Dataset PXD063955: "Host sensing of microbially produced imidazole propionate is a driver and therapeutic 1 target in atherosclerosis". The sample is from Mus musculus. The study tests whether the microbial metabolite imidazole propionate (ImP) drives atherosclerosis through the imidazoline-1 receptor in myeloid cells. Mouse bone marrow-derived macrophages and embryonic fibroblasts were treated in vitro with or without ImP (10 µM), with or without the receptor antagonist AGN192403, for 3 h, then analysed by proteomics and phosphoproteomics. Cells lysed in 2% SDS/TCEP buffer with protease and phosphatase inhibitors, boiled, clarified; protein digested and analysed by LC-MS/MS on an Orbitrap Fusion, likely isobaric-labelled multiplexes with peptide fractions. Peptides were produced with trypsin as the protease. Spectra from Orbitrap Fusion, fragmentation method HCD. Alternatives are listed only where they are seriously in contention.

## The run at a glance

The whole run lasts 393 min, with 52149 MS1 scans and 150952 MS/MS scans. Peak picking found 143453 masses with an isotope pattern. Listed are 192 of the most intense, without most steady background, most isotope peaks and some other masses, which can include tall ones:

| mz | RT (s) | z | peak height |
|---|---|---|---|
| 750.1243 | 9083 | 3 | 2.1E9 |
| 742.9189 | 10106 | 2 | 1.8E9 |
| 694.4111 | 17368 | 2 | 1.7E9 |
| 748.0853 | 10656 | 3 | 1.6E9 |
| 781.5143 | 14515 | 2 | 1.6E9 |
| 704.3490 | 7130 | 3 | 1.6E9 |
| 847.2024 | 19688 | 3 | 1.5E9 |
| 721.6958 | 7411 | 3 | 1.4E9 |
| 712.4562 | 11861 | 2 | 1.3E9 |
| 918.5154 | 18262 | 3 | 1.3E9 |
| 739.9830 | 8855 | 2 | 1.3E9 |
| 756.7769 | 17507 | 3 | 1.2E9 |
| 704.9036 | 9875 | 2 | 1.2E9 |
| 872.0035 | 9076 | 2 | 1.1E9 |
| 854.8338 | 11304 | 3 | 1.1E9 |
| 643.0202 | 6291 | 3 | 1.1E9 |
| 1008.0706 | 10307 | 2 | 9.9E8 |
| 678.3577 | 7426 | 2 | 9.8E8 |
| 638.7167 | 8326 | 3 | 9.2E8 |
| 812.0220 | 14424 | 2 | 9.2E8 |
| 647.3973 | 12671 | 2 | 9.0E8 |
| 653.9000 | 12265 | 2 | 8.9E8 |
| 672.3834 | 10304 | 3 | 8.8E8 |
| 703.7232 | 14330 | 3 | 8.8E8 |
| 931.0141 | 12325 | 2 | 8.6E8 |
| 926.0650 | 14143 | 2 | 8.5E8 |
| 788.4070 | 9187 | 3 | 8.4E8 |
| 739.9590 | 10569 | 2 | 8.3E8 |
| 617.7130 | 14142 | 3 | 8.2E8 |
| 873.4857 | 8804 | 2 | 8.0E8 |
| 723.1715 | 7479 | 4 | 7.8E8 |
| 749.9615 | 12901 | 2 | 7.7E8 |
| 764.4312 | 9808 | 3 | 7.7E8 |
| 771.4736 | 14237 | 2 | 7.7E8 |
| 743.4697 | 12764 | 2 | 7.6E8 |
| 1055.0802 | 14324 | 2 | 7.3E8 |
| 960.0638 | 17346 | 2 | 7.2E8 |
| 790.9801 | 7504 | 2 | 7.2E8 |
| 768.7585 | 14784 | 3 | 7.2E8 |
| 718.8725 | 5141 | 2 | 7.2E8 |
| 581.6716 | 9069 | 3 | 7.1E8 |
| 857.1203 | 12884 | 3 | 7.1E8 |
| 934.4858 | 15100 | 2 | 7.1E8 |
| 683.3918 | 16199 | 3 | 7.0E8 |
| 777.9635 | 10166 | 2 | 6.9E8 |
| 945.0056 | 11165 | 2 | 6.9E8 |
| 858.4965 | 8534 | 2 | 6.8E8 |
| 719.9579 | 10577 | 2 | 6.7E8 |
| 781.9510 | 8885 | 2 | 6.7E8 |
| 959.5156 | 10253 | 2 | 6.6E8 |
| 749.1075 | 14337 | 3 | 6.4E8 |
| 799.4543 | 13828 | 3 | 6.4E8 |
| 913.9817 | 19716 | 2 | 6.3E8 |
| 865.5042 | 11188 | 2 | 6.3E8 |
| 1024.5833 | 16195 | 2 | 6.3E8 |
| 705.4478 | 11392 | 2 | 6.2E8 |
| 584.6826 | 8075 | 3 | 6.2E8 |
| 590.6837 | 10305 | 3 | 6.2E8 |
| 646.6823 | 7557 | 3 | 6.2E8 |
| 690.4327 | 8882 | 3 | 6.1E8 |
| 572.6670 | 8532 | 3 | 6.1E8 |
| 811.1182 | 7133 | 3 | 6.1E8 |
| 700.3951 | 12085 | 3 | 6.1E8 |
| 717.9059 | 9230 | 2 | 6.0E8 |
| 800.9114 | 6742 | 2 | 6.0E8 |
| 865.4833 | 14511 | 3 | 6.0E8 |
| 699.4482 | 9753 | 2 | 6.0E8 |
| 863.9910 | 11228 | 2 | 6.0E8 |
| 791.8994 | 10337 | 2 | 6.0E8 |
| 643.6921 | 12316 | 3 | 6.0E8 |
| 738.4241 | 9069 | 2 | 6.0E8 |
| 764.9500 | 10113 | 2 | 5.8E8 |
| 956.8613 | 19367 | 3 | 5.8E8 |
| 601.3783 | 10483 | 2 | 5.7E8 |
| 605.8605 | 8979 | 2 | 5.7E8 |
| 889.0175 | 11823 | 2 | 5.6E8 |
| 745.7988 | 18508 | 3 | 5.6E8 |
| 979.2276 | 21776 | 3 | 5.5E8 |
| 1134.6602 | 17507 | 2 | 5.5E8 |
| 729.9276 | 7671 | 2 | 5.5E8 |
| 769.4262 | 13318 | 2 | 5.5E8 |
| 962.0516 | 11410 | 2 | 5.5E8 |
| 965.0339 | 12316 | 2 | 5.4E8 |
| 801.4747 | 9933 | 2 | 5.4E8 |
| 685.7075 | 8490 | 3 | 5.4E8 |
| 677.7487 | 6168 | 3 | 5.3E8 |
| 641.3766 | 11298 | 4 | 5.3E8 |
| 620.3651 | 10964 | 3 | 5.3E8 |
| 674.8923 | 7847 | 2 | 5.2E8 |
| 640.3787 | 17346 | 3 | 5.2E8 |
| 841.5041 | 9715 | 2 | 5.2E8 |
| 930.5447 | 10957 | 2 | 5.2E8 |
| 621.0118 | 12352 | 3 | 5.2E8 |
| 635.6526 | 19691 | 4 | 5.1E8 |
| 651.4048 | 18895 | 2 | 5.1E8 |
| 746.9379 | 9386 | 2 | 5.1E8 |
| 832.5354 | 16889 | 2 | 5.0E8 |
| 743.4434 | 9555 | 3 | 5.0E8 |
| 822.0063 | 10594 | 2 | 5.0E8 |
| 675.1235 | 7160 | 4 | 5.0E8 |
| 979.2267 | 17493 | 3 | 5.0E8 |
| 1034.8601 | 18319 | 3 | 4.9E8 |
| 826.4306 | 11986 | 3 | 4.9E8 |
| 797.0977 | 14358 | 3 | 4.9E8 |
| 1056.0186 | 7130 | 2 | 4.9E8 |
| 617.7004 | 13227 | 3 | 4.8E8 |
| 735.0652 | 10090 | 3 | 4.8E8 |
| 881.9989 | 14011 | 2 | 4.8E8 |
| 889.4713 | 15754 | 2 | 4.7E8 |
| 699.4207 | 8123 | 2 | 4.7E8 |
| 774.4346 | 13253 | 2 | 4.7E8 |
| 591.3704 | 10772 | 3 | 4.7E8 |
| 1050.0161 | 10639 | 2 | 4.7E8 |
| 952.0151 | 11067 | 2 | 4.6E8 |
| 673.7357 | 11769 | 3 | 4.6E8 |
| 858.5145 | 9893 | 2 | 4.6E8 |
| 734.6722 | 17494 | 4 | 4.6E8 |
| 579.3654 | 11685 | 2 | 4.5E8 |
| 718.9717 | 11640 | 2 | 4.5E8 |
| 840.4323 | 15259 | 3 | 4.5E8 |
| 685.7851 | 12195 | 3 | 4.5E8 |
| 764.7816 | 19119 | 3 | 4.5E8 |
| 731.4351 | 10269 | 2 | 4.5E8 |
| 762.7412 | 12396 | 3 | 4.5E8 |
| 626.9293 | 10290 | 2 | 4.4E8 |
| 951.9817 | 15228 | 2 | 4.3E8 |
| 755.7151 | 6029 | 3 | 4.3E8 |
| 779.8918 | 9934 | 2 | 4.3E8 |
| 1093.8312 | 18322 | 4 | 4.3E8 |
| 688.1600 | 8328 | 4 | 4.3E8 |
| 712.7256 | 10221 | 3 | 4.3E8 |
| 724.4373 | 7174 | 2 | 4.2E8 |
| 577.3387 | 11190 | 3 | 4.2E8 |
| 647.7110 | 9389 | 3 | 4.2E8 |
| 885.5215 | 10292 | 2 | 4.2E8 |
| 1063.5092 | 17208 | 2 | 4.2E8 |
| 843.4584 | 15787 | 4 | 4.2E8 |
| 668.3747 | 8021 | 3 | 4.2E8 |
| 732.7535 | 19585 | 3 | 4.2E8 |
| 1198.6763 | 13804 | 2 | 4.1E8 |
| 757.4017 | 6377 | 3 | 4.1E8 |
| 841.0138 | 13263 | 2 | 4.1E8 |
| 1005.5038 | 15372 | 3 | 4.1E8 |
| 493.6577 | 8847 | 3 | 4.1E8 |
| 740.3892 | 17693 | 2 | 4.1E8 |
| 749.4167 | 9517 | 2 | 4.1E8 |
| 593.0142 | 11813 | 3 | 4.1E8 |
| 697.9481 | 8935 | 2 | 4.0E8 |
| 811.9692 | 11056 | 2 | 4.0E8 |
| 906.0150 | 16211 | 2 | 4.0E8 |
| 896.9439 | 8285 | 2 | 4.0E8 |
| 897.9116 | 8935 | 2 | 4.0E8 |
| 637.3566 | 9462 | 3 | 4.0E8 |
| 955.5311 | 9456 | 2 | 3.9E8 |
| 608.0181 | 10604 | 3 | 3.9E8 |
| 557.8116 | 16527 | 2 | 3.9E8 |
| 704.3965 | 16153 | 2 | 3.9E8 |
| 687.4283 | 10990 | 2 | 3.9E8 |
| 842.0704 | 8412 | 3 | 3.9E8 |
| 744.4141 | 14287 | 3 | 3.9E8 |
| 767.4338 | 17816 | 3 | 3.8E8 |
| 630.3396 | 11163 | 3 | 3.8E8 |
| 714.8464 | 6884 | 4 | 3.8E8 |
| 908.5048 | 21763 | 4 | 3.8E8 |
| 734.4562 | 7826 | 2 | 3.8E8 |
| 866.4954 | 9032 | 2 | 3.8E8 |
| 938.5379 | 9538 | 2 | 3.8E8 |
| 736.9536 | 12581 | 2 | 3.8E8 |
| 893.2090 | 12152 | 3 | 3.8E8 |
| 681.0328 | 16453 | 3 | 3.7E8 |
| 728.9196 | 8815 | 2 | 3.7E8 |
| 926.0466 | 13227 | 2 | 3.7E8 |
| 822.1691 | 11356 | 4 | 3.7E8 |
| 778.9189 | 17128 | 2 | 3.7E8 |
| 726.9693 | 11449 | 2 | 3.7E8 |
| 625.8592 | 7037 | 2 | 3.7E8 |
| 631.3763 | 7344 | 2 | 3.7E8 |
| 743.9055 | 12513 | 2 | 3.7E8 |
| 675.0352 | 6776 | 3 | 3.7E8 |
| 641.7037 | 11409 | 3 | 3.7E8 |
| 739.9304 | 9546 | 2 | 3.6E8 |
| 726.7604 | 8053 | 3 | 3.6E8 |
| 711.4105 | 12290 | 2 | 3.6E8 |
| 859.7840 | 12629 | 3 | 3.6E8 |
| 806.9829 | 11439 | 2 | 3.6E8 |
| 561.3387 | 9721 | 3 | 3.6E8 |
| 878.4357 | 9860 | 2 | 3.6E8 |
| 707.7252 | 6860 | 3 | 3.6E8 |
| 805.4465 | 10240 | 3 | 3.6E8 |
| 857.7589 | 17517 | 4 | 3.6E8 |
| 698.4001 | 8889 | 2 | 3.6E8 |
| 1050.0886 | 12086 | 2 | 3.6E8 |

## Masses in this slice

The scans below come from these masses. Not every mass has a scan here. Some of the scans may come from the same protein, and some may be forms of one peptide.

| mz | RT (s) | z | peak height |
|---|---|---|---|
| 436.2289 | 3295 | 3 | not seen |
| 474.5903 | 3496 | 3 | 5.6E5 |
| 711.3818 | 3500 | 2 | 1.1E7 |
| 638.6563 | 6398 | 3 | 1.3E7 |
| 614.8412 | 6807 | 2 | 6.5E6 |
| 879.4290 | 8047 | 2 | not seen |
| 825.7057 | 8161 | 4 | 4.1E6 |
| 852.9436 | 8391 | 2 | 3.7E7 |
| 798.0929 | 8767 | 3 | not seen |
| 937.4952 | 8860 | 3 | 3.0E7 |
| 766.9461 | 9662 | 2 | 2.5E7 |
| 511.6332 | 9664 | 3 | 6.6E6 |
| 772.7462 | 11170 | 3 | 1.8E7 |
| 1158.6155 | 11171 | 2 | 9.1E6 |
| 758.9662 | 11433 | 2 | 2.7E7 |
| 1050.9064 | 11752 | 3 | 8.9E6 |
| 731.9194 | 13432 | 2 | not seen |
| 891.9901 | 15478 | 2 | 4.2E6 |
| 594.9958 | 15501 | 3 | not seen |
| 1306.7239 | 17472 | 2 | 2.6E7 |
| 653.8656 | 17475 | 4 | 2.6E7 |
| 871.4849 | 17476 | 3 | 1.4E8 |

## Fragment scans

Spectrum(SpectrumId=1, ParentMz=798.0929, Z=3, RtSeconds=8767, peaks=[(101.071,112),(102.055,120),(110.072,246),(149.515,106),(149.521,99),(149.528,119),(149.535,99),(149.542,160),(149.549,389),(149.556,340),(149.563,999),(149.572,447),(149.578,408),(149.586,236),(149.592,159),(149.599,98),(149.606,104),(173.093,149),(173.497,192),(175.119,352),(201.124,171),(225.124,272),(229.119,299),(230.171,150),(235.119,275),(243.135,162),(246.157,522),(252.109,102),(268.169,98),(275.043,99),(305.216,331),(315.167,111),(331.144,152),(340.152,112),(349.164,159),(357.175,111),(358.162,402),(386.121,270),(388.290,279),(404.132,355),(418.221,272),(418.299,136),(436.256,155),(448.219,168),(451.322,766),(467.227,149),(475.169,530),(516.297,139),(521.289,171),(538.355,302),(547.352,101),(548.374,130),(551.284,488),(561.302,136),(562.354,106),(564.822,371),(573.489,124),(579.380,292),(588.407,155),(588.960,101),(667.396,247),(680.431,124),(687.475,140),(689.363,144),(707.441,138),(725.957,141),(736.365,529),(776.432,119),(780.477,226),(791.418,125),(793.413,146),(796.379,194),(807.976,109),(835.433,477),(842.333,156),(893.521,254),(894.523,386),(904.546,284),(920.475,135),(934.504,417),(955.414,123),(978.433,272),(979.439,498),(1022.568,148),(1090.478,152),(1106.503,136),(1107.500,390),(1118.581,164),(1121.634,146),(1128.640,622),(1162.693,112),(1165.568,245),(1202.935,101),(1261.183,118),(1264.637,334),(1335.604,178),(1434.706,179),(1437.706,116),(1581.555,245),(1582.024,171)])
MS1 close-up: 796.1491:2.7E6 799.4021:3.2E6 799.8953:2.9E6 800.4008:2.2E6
Explained peaks:
y1+ +K[TMTpro]	451.32
y2+ +S	538.36
y3+ +E	667.40
y4+ +L	780.48
y5+ +N	894.52
y6++ +H	516.30
y7+ +P	1128.64
y7++	564.82
b1+ +[TMTpro]-M	436.26
b2+ +N[Deamidated]	551.28
b4+ +GQ	736.37
b5+ +V	835.43
b6+ +V	934.50
b8+ +C[Carbamidomethyl]A	1165.57
b9+ +V	1264.64
int AVP	268.17
int VC[Carbamidomethyl]A	331.14
int PHN	349.16
Q immonium	101.07
E immonium	102.06
H immonium	110.07
intact tag	305.22
Likeliest peptide: [TMTpro]-MN[Deamidated]GQVVC[Carbamidomethyl]AVPHNLESK[TMTpro] 99%
Source protein: Cold shock domain-containing protein E1 (Csde1, Q91W50)

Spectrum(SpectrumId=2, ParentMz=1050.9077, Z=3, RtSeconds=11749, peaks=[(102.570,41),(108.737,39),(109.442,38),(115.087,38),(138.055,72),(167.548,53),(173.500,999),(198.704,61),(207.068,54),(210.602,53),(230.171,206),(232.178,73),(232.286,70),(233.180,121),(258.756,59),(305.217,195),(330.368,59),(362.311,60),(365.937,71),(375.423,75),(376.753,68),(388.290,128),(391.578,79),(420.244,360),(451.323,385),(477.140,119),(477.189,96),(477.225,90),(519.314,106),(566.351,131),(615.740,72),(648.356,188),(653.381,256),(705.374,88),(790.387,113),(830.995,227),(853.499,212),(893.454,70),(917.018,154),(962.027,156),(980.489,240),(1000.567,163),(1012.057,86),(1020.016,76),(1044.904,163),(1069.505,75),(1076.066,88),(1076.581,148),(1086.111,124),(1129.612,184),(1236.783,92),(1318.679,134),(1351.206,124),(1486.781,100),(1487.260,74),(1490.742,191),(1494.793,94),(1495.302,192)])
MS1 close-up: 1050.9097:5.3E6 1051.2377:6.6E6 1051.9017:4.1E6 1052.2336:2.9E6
Explained peaks:
y1+ +K[TMTpro]	451.32
y2+ +D	566.35
y3+ +S	653.38
y5+ +SI	853.50
y6+ +F	1000.57
y7+ +E	1129.61
y9++ +K[TMTpro]V	831.00
y11++ +GD	917.02
y14++ +PQI	1086.11
b1+ +[TMTpro]-D	420.24
b2+ +V	519.31
b3+ +E	648.36
b4+ +G	705.37
b6+ +ST	893.45
b7+ +S	980.49
b10+ +PQI	1318.68
b12+ +GD	1490.74
b13++ +K[TMTpro]	962.03
b15++ +VE	1076.07
p-H2O+++	1044.90
intact tag	305.22
Likeliest peptide: [TMTpro]-DVEGSTSPQIGDK[TMTpro]VEFSISDK[TMTpro] 99%
Source protein: Cold shock domain-containing protein E1 (Csde1, Q91W50)

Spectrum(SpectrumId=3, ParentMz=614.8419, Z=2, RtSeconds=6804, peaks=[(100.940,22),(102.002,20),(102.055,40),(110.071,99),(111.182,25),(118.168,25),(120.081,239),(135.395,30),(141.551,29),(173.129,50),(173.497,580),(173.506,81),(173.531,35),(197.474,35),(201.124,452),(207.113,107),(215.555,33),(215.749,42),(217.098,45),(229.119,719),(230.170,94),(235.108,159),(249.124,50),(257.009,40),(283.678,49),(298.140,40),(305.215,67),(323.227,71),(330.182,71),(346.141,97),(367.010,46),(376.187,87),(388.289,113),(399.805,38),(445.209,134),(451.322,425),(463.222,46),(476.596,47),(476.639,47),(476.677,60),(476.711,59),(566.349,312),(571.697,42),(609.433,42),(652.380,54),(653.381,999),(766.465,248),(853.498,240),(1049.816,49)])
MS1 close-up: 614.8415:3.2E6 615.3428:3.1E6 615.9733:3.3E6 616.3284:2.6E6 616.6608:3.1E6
Compared with scan 2, this peptide measures about 1922.03 Da lighter. The peaks in common include that scan's y1+, y2+, y3+ and y5+.
Explained peaks:
y1+ +K[TMTpro]	451.32
y2+ +D	566.35
y3+ +S	653.38
y4+ +I	766.47
y5+ +S	853.50
b2+ +VE	229.12
b3+ +F	376.19
b4+ +S	463.22
b4-H2O+	445.21
a2+	201.12
int FS-CO	207.11
int FS-H2O	217.10
int FS	235.11
E immonium	102.06
F immonium	120.08
intact tag	305.22
Likeliest peptide: VEFSISDK[TMTpro] 99%
Source protein: Cold shock domain-containing protein E1 (Csde1, Q91W50)

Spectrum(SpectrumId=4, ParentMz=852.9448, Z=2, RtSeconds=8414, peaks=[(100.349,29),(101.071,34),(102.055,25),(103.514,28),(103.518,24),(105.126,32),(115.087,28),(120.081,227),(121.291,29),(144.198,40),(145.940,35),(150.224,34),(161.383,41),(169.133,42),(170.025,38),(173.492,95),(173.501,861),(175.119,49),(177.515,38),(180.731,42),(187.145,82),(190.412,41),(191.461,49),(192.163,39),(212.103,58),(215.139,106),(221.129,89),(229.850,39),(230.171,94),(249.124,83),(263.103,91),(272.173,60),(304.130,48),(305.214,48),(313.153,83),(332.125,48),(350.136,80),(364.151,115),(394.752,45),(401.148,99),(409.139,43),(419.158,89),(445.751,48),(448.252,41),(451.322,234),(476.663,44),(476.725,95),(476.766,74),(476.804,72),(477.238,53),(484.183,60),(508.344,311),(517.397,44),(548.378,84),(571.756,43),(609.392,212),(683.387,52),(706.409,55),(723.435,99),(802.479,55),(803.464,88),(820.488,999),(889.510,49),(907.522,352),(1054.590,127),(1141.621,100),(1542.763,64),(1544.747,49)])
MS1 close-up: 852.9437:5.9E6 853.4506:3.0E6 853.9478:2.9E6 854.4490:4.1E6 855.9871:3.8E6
Explained peaks: no assignments
Likeliest peptide: no peptide assigned

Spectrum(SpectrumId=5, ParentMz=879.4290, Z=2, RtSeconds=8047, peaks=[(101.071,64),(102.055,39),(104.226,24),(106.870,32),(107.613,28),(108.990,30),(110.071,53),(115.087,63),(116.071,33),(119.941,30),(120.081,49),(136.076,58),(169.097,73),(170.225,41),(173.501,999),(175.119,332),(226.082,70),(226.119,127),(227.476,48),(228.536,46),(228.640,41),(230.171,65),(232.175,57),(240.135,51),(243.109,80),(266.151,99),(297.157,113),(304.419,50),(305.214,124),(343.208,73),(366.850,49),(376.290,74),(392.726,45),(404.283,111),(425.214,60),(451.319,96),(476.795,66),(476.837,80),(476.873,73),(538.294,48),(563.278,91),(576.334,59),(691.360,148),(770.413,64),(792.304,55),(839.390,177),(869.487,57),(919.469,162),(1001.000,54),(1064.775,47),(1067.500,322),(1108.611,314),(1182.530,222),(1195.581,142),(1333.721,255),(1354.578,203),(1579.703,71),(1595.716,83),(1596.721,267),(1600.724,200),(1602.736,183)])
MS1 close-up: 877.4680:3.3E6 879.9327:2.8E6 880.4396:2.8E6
Explained peaks:
y1+ +R	175.12
y5+	563.28
y7+ +FE	839.39
y9+ +VE	1067.50
y10+ +D	1182.53
y12+ +GD	1354.58
b1+ +[TMTpro]-V	404.28
b3+ +GD	576.33
b4+ +D	691.36
b6+ +VE	919.47
b8+ +FE	1195.58
a1+	376.29
E immonium	102.06
F immonium	120.08
intact tag	305.21
Likeliest peptide: [TMTpro]-VGDDVEFEVSSDR 99%
Source protein: Cold shock domain-containing protein E1 (Csde1, Q91W50)

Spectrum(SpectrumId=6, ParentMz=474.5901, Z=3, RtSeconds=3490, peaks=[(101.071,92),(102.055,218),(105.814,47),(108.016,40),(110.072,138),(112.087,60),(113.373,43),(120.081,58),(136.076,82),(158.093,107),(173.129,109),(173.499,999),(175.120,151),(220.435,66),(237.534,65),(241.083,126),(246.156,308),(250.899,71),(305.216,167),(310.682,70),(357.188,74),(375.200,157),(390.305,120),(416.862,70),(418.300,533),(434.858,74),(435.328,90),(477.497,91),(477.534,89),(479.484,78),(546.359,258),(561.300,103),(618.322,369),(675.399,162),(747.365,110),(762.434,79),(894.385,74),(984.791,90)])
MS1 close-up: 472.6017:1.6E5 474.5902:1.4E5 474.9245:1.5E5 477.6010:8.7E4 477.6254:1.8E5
Explained peaks:
y1+ +R	175.12
y2+ +A	246.16
y3+ +E	375.20
y5+ +SV	561.30
y6+ +G	618.32
y7+ +E	747.37
b1+ +[TMTpro]-L	418.30
b2+ +Q	546.36
b3+ +E	675.40
y1-NH3+	158.09
y3-H2O+	357.19
a1+	390.31
Q immonium	101.07
E immonium	102.06
R-NH3 immonium	112.09
intact tag	305.22
Likeliest peptide: [TMTpro]-LQEEGSVEAR 99%
Source protein: Coiled-coil domain-containing protein 124 (Ccdc124, Q9D8X2)

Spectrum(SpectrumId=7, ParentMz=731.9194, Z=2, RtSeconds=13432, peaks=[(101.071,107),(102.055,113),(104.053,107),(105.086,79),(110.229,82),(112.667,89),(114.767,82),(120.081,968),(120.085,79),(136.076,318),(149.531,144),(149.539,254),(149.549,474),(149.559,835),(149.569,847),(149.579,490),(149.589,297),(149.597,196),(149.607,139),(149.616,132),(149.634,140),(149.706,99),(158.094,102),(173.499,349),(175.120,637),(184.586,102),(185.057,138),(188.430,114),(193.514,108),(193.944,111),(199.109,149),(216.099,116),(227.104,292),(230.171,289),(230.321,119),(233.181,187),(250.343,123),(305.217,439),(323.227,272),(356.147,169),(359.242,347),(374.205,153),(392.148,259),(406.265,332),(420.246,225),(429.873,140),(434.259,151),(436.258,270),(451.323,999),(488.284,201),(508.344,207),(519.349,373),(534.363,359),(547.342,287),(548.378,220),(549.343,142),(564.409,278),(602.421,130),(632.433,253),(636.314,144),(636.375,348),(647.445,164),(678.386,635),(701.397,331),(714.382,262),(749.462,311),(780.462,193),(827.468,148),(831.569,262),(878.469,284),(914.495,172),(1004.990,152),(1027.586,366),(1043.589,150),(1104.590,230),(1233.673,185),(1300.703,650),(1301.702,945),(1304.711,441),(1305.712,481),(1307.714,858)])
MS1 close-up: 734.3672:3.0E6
Explained peaks:
y1+ +R	175.12
y3+ +LA	359.24
y4+ +E	488.28
y6+ +PE	714.38
y7+ +L	827.47
y8+ +S	914.50
y9+ +L	1027.59
b1+ +[TMTpro]-M	436.26
b2+ +L	549.34
b3+ +S	636.38
b4+ +L	749.46
y1-NH3+	158.09
E immonium	102.06
M immonium	104.05
intact tag	305.22
Likeliest peptide: [TMTpro]-MLSLPEELAR 99%
Source protein: [Pyruvate dehydrogenase [acetyl-transferring]]-phosphatase 1, mitochondrial (Pdp1, Q3UV70)

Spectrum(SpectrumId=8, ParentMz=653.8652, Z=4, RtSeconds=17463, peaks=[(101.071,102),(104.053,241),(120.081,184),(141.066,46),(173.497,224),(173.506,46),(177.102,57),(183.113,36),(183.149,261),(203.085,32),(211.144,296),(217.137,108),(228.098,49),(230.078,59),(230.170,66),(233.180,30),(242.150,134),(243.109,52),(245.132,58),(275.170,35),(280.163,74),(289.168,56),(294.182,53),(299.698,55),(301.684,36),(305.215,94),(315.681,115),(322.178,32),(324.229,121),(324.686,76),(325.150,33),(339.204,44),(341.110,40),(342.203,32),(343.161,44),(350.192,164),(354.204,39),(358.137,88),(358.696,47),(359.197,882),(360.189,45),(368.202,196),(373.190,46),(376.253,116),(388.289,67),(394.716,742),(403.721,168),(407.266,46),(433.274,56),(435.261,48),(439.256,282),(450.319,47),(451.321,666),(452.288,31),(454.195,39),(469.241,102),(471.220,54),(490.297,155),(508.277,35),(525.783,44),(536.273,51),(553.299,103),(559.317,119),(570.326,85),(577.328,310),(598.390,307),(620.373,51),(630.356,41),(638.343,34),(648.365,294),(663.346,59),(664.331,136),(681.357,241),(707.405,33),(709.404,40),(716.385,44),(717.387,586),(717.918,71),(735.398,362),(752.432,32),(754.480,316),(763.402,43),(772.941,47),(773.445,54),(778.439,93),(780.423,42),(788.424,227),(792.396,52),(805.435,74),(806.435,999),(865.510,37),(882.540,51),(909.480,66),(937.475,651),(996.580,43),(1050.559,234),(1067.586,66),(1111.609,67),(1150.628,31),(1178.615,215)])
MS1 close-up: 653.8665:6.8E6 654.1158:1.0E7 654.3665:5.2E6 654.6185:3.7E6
Explained peaks:
y1+ +K[TMTpro]	451.32
y2+ +F	598.39
y2++	299.70
y4+ +VG	754.48
y5+ +Q	882.54
y6+ +N	996.58
y7+ +D	1111.61
y10++ +PLL	717.92
b1+ +[TMTpro]-A	376.25
b2+ +G	433.27
b3+ +G	490.30
b4+ +S	577.33
b5+ +A	648.37
b6+ +S	735.40
b7+ +A	806.44
b8+ +M	937.48
b9+ +L	1050.56
b10+ +Q	1178.62
y5-NH3+	865.51
y10-NH3++	709.40
y11-H2O++	772.94
b4-H2O+	559.32
b5-H2O+	630.36
b6-H2O+	717.39
b7-H2O+	788.42
a5+	620.37
a6+	707.41
a7+	778.44
a8+	909.48
a10+	1150.63
int PL-CO	183.15
int AM	203.09
int PL	211.14
int ML-CO	217.14
int DN	230.08
int LQ	242.15
int NQ	243.11
int ML	245.13
int PLL	324.23
int LQP	339.20
int LLD	342.20
int LDN	343.16
int DNQ	358.14
int MLQ	373.19
int PLLD	439.26
int LQPL	452.29
int LDNQ	471.22
int PLLDN	553.30
int PLLDNQ	681.36
Q immonium	101.07
M immonium	104.05
F immonium	120.08
intact tag	305.22
y11-H2O++ isotope	773.45
Likeliest peptide: [TMTpro]-AGGSASAMLQPLLDNQVGFK[TMTpro] 99%
Source protein: Proteasome subunit beta type-1 (Psmb1, O09061)

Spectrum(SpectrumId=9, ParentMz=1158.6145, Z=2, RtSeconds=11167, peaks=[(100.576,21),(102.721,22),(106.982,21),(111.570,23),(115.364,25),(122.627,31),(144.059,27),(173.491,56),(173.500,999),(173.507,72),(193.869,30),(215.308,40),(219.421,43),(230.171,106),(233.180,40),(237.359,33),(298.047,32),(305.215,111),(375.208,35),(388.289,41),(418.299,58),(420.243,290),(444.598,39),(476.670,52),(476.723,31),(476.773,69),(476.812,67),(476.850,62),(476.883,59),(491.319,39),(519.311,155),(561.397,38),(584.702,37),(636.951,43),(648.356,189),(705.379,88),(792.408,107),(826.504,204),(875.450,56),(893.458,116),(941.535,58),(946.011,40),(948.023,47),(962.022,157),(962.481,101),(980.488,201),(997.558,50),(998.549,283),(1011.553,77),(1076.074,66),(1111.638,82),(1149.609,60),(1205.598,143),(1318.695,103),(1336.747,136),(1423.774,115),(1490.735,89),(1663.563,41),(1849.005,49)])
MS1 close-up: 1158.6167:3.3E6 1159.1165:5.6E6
Compared with scan 2, the neutral mass is about 834.49 Da lighter. The peaks in common include scan 2's b3+, b4+, b6+, b7+, b10+, b12+, b13++ and b15++.
Explained peaks:
y4+	826.50
y5+ +D	941.54
y6+ +G	998.55
y7+ +I	1111.64
y9+ +PQ	1336.75
y10+ +S	1423.77
b1+ +[TMTpro]-D	420.24
b2+ +V	519.31
b3+ +E	648.36
b4+ +G	705.38
b5+ +S	792.41
b6+ +T	893.46
b7+ +S	980.49
b9+ +PQ	1205.60
b10+ +I	1318.70
b12+ +GD	1490.74
b13++ +K[TMTpro]	962.02
b14++ +V	1011.55
b15++ +E	1076.07
b6-H2O+	875.45
b7-H2O+	962.48
a2+	491.32
p-H2O++	1149.61
intact tag	305.22
Likeliest peptide: [TMTpro]-DVEGSTSPQIGDK[TMTpro]VEF 99%
Source protein: Cold shock domain-containing protein E1 (Csde1, Q91W50)

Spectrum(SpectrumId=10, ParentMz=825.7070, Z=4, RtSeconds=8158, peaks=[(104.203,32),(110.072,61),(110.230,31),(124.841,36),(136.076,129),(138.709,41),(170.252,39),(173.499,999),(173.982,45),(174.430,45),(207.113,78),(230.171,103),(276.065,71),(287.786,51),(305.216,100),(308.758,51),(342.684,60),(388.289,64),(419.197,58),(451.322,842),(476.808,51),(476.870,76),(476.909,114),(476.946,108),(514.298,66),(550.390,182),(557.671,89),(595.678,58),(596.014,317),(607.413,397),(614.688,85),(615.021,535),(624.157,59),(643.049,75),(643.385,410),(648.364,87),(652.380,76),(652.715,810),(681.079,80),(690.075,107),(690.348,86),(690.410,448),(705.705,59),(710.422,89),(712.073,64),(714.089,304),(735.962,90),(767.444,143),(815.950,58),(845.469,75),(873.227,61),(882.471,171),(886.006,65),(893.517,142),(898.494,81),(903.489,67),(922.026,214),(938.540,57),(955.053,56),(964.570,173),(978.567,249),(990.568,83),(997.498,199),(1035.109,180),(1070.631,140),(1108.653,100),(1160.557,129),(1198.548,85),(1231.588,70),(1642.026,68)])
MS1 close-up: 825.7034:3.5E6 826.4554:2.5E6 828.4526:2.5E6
Explained peaks:
y1+ +K[TMTpro]	451.32
y2+ +V	550.39
y3+ +G	607.41
y4+ +C[Carbamidomethyl]	767.44
y5+ +D	882.47
y6+ +D	997.50
y7+ +Y	1160.56
b5++	735.96
b7+++ +AE	557.67
b8++ +D	893.52
b8+++	596.01
b9++ +G	922.03
b9+++	615.02
b10++ +I	978.57
b10+++	652.72
b11++ +I	1035.11
b11+++	690.41
b12++ +A	1070.63
b12+++	714.09
int DC[Carbamidomethyl]	276.07
Y immonium	136.08
intact tag	305.22
Likeliest peptide: [TMTpro]-GK[TMTpro]DK[TMTpro]EAEDGIIAYDDC[Carbamidomethyl]GVK[TMTpro] 99%
Source protein: Cold shock domain-containing protein E1 (Csde1, Q91W50)

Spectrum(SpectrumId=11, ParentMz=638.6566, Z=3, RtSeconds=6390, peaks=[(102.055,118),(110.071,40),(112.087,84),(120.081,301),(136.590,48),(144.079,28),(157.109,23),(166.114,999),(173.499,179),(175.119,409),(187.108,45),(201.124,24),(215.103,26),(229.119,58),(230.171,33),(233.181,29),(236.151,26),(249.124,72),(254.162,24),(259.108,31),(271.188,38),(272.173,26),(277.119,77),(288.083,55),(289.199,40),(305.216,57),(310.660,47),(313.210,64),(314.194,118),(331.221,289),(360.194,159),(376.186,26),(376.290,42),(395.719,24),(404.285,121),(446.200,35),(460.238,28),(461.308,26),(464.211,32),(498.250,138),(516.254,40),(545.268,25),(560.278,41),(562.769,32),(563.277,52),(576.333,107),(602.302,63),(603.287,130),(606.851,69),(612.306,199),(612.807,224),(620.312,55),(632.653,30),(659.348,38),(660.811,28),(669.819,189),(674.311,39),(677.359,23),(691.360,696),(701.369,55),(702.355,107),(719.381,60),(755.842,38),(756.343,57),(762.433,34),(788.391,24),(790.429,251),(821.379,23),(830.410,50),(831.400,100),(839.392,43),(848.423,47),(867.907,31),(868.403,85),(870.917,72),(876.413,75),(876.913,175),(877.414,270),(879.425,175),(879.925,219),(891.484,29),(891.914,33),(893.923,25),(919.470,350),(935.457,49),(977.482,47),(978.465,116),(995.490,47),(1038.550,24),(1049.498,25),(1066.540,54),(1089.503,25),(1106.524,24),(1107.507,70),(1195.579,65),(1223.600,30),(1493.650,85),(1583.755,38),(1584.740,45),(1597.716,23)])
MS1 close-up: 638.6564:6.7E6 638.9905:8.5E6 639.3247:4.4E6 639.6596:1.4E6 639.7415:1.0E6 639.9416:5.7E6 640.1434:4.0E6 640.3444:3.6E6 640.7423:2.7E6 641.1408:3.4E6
Compared with scan 5, this peptide measures about 156.10 Da heavier. The peaks in common include scan 5's b1+, b3+, b4+, b6+, b8+ and y1+. Shifted by that mass: scan 5's y5+ to 719.38 (y6+ here), y7+ to 995.49 (y8+ here), y9+ to 1223.60 (y10+ here).
Explained peaks:
y1+ +R	175.12
y2+ +R	331.22
y2++	166.11
y5+ +SSD	620.31
y5++	310.66
y6+ +V	719.38
y6++	360.19
y7+ +E	848.42
y8+ +F	995.49
y8++	498.25
y9++ +E	562.77
y10+ +V	1223.60
y10++	612.31
y11++ +D	669.82
y13++ +GD	755.84
b1+ +[TMTpro]-V	404.29
b2+ +G	461.31
b3+ +D	576.33
b4+ +D	691.36
b5+ +V	790.43
b6+ +E	919.47
b7+ +F	1066.54
b8+ +E	1195.58
b12+	1583.76
y1-H2O+	157.11
y2-H2O+	313.21
y2-NH3+	314.19
y4-NH3+	516.25
y5-H2O+	602.30
y5-NH3+	603.29
y6-H2O+	701.37
y6-NH3+	702.36
y7-H2O+	830.41
y7-NH3+	831.40
y8-H2O+	977.48
y8-NH3+	978.47
y9-H2O+	1106.52
y9-NH3+	1107.51
y11-H2O++	660.81
y13-NH3+	1493.65
a1+	376.29
a5+	762.43
a7+	1038.55
p-H2O+++	632.65
int VS	187.11
int VE-CO	201.12
int DV	215.10
int VE	229.12
int EF-CO	249.12
int EF-H2O	259.11
int EF	277.12
int GDD	288.08
int VEF	376.19
int SSDR	446.20
E immonium	102.06
R-NH3 immonium	112.09
F immonium	120.08
intact tag	305.22
y10++ isotope	612.81
y13++ isotope	756.34
Likeliest peptide: [TMTpro]-VGDDVEFEVSSDRR 99%
Source protein: Cold shock domain-containing protein E1 (Csde1, Q91W50)

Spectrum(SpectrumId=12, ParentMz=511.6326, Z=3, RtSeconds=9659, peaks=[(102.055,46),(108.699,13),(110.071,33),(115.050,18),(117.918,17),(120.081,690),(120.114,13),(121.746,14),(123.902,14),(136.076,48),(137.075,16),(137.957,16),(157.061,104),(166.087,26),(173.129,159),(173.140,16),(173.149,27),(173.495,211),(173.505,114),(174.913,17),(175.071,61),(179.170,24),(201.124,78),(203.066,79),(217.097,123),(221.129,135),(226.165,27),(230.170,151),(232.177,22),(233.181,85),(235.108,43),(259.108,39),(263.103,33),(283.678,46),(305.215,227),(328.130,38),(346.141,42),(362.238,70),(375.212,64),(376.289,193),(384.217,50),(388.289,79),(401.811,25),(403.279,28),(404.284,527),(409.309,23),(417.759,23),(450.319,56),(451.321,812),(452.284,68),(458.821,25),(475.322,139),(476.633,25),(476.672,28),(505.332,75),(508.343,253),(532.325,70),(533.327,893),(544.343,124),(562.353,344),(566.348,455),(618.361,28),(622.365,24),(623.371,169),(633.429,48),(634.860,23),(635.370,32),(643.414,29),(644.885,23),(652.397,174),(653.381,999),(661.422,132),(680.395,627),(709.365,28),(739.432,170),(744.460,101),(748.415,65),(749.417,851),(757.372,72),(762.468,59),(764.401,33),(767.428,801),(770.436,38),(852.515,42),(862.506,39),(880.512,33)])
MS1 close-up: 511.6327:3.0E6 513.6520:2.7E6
Against scan 3, this peptide measures about 304.21 Da heavier. Recurring here: scan 3's y1+, y2+ and y3+. Moved by the same mass: scan 3's b2+ to 533.33, b3+ to 680.40, b4+ to 767.43.
Explained peaks:
y1+ +K[TMTpro]	451.32
y1++	226.17
y2+ +D	566.35
y2++	283.68
y3+ +S	653.38
b1+ +[TMTpro]-V	404.28
b2+ +E	533.33
b3+ +F	680.40
b4+ +S	767.43
b5+ +I	880.51
y3-H2O+	635.37
b4-H2O+	749.42
b5-H2O+	862.51
a1+	376.29
a2+	505.33
a3+	652.40
a4+	739.43
a5+	852.52
int SI-CO	173.13
int SD-CO	175.07
int SI	201.12
int SD	203.07
int FS-H2O	217.10
int FS	235.11
E immonium	102.06
F immonium	120.08
intact tag	305.22
Likeliest peptide: [TMTpro]-VEFSISDK[TMTpro] 99%
Source protein: Cold shock domain-containing protein E1 (Csde1, Q91W50)
Probably co-isolated: [TMTpro]-GLSVTFDGK[TMTpro], charge 3, m/z 511.31; its peaks: b2+ 475.32, y2+ 508.34, b3+ 562.35, y3+ 623.37, b4+ 661.42, b5+ 762.47, y4+ 770.44

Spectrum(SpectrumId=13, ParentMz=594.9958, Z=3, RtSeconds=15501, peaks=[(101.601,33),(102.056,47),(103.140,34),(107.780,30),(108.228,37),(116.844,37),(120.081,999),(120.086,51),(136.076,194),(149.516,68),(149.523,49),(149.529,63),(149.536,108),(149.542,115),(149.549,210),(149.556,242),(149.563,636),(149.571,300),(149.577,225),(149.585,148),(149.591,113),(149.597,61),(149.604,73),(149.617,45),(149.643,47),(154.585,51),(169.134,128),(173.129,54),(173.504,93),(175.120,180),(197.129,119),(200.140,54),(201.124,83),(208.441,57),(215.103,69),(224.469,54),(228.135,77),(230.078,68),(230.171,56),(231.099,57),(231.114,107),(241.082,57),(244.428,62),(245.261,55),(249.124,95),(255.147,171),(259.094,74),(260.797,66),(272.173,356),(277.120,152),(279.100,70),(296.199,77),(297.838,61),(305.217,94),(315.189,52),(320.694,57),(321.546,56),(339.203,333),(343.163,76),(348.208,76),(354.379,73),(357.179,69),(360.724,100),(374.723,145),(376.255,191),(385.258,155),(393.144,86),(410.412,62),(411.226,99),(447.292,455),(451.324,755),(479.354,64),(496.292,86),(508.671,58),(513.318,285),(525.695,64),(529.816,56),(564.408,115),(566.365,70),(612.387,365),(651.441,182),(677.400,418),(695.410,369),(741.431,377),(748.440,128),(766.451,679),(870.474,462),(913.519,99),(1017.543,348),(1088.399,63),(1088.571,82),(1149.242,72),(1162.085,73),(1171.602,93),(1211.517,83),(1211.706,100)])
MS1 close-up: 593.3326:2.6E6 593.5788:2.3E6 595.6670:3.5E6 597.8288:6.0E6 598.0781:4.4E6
Explained peaks:
y1+ +R	175.12
y2+ +P	272.17
y3+ +L	385.26
y4+ +Q	513.32
y5+ +V	612.39
y6+ +E	741.43
y7+ +E	870.47
y8+ +F	1017.54
b1+ +[TMTpro]-A	376.26
b2+ +A	447.29
b4+ +FT	695.41
b5+ +A	766.45
b6+ +F	913.52
b8+ +EE	1171.60
y2-NH3+	255.15
y4-NH3+	496.29
b4-H2O+	677.40
b5-H2O+	748.44
a3+	566.37
int VQ-CO	200.14
int VQ	228.14
int EE-CO	231.10
int FT-H2O	231.11
int EE-H2O	241.08
int FT	249.12
int EE	259.09
int FE	277.12
int QLP	339.20
int EVQ	357.18
E immonium	102.06
F immonium	120.08
intact tag	305.22
Likeliest peptide: [TMTpro]-AAFTAFEEVQLPR 99%
Source protein: Coiled-coil domain-containing protein 124 (Ccdc124, Q9D8X2)

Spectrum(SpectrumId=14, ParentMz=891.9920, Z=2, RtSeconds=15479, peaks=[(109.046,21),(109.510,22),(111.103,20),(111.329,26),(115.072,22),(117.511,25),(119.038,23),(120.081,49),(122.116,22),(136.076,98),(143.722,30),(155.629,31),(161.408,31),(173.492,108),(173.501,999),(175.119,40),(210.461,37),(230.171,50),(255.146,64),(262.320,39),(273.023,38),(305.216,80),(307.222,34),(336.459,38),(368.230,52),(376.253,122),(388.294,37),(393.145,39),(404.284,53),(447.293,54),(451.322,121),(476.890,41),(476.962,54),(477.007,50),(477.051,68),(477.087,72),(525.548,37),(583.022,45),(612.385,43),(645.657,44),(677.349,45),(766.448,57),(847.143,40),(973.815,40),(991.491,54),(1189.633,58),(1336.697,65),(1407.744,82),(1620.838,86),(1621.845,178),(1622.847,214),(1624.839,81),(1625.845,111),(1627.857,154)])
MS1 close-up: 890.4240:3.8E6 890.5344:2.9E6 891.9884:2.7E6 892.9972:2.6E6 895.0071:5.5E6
The same neutral mass as scan 13, in a different charge state and at about the same time. The peaks in common include that scan's b1+, b2+, b5+, y1+ and y5+.
Explained peaks:
y1+ +R	175.12
y5+	612.39
y10+	1189.63
y11+ +F	1336.70
y12+ +A	1407.74
b1+ +[TMTpro]-A	376.25
b2+ +A	447.29
b5+ +FTA	766.45
y2-NH3+	255.15
y3-NH3+	368.23
F immonium	120.08
intact tag	305.22
Likeliest peptide: [TMTpro]-AAFTAFEEVQLPR 99%
Source protein: Coiled-coil domain-containing protein 124 (Ccdc124, Q9D8X2)

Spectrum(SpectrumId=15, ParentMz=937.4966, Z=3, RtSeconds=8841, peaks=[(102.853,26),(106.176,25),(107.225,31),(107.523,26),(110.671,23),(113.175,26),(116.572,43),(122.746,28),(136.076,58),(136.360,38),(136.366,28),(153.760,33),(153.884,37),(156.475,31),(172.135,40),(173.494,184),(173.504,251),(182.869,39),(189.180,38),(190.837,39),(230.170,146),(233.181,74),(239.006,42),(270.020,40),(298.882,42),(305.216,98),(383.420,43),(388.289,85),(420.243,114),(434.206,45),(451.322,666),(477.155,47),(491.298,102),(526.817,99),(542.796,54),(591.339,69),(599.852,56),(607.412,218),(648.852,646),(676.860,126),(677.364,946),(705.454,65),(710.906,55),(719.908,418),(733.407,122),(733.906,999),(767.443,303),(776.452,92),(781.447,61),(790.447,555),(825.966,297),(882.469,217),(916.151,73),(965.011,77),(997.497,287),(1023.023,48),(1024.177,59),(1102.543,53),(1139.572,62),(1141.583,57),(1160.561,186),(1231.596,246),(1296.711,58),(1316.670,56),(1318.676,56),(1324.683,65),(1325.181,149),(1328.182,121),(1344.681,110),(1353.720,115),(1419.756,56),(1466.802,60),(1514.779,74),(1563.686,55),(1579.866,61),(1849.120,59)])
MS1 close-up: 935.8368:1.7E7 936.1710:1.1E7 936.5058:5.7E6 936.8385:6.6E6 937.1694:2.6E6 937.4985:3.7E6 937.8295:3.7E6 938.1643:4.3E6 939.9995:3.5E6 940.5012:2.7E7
Compared with scan 10, this peptide measures about 489.33 Da lighter. The peaks in common include scan 10's y1+, y3+, y4+, y5+, y6+ and y7+. Shifted by that mass, divided by the ion's charge: scan 10's b5++ to 491.30 (b3++ here), b8++ to 648.85 (b6++ here), b9++ to 677.36 (b7++ here), b10++ to 733.91 (b8++ here), b11++ to 790.45 (b9++ here).
Explained peaks:
y1+ +K[TMTpro]	451.32
y3+ +GV	607.41
y4+ +C[Carbamidomethyl]	767.44
y5+ +D	882.47
y6+ +D	997.50
y7+ +Y	1160.56
y8+ +A	1231.60
y9+ +I	1344.68
y11+ +GI	1514.78
b1+ +[TMTpro]-D	420.24
b3++ +K[TMTpro]E	491.30
b4++ +A	526.82
b5++ +E	591.34
b6++ +D	648.85
b7+ +G	1353.72
b7++	677.36
b8+ +I	1466.80
b8++	733.91
b9++ +I	790.45
b10++ +A	825.97
b12++ +YD	965.01
b14++ +DC[Carbamidomethyl]	1102.54
b9-H2O++	781.45
Y immonium	136.08
intact tag	305.22
Likeliest peptide: [TMTpro]-DK[TMTpro]EAEDGIIAYDDC[Carbamidomethyl]GVK[TMTpro] 99%
Source protein: Cold shock domain-containing protein E1 (Csde1, Q91W50)

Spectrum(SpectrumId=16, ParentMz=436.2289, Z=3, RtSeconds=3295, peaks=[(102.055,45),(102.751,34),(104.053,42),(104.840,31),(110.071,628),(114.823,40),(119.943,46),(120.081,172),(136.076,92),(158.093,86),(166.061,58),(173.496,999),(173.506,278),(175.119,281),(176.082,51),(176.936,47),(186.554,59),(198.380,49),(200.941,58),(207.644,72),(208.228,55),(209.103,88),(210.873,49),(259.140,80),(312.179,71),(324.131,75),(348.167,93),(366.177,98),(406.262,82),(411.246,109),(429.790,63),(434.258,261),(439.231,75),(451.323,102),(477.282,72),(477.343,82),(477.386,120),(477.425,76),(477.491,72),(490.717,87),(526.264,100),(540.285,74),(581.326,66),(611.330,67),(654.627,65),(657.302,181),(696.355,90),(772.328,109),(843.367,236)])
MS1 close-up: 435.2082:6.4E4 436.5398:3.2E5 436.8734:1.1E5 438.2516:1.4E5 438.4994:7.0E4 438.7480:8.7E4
Explained peaks: no assignments
Likeliest peptide: none found

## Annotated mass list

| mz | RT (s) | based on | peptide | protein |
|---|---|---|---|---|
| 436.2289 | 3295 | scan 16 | unlabelled | - |
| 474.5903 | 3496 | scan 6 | [TMTpro]-LQEEGSVEAR | Ccdc124 |
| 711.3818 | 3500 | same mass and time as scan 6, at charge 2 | [TMTpro]-LQEEGSVEAR | Ccdc124 |
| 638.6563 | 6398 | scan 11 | [TMTpro]-VGDDVEFEVSSDRR | Csde1 |
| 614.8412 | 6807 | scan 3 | VEFSISDK[TMTpro] | Csde1 |
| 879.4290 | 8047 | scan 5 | [TMTpro]-VGDDVEFEVSSDR | Csde1 |
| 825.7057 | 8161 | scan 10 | [TMTpro]-GK[TMTpro]DK[TMTpro]EAEDGIIAYDDC[Carbamidomethyl]GVK[TMTpro] | Csde1 |
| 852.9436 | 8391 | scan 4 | unlabelled | - |
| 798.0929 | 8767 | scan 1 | [TMTpro]-MN[Deamidated]GQVVC[Carbamidomethyl]AVPHNLESK[TMTpro] | Csde1 |
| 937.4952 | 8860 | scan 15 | [TMTpro]-DK[TMTpro]EAEDGIIAYDDC[Carbamidomethyl]GVK[TMTpro] | Csde1 |
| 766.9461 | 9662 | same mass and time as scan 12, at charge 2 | [TMTpro]-VEFSISDK[TMTpro] | Csde1 |
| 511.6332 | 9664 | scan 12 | [TMTpro]-VEFSISDK[TMTpro] | Csde1 |
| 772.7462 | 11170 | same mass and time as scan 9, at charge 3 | [TMTpro]-DVEGSTSPQIGDK[TMTpro]VEF | Csde1 |
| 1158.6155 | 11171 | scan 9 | [TMTpro]-DVEGSTSPQIGDK[TMTpro]VEF | Csde1 |
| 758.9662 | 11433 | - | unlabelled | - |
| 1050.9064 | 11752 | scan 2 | [TMTpro]-DVEGSTSPQIGDK[TMTpro]VEFSISDK[TMTpro] | Csde1 |
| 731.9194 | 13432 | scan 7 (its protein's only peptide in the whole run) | [TMTpro]-MLSLPEELAR | Pdp1 (rests on one peptide) |
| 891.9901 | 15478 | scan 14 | [TMTpro]-AAFTAFEEVQLPR | Ccdc124 |
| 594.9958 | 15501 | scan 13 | [TMTpro]-AAFTAFEEVQLPR | Ccdc124 |
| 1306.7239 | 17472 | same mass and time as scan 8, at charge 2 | [TMTpro]-AGGSASAMLQPLLDNQVGFK[TMTpro] | Psmb1 |
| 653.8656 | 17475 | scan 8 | [TMTpro]-AGGSASAMLQPLLDNQVGFK[TMTpro] | Psmb1 |
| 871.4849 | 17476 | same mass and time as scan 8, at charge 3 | [TMTpro]-AGGSASAMLQPLLDNQVGFK[TMTpro] | Psmb1 |

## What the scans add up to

- Scans 1, 2, 3, 5, 9, 10, 11, 12 and 15: 8 peptides of Cold shock domain-containing protein E1 (Csde1, Q91W50). These scans cover residues 65-78, 100-115, 449-467 and 476-496 of its 798 residues.
- Scans 6, 13 and 14: 2 peptides of Coiled-coil domain-containing protein 124 (Ccdc124, Q9D8X2). These scans cover residues 131-140 and 165-177 of its 217 residues.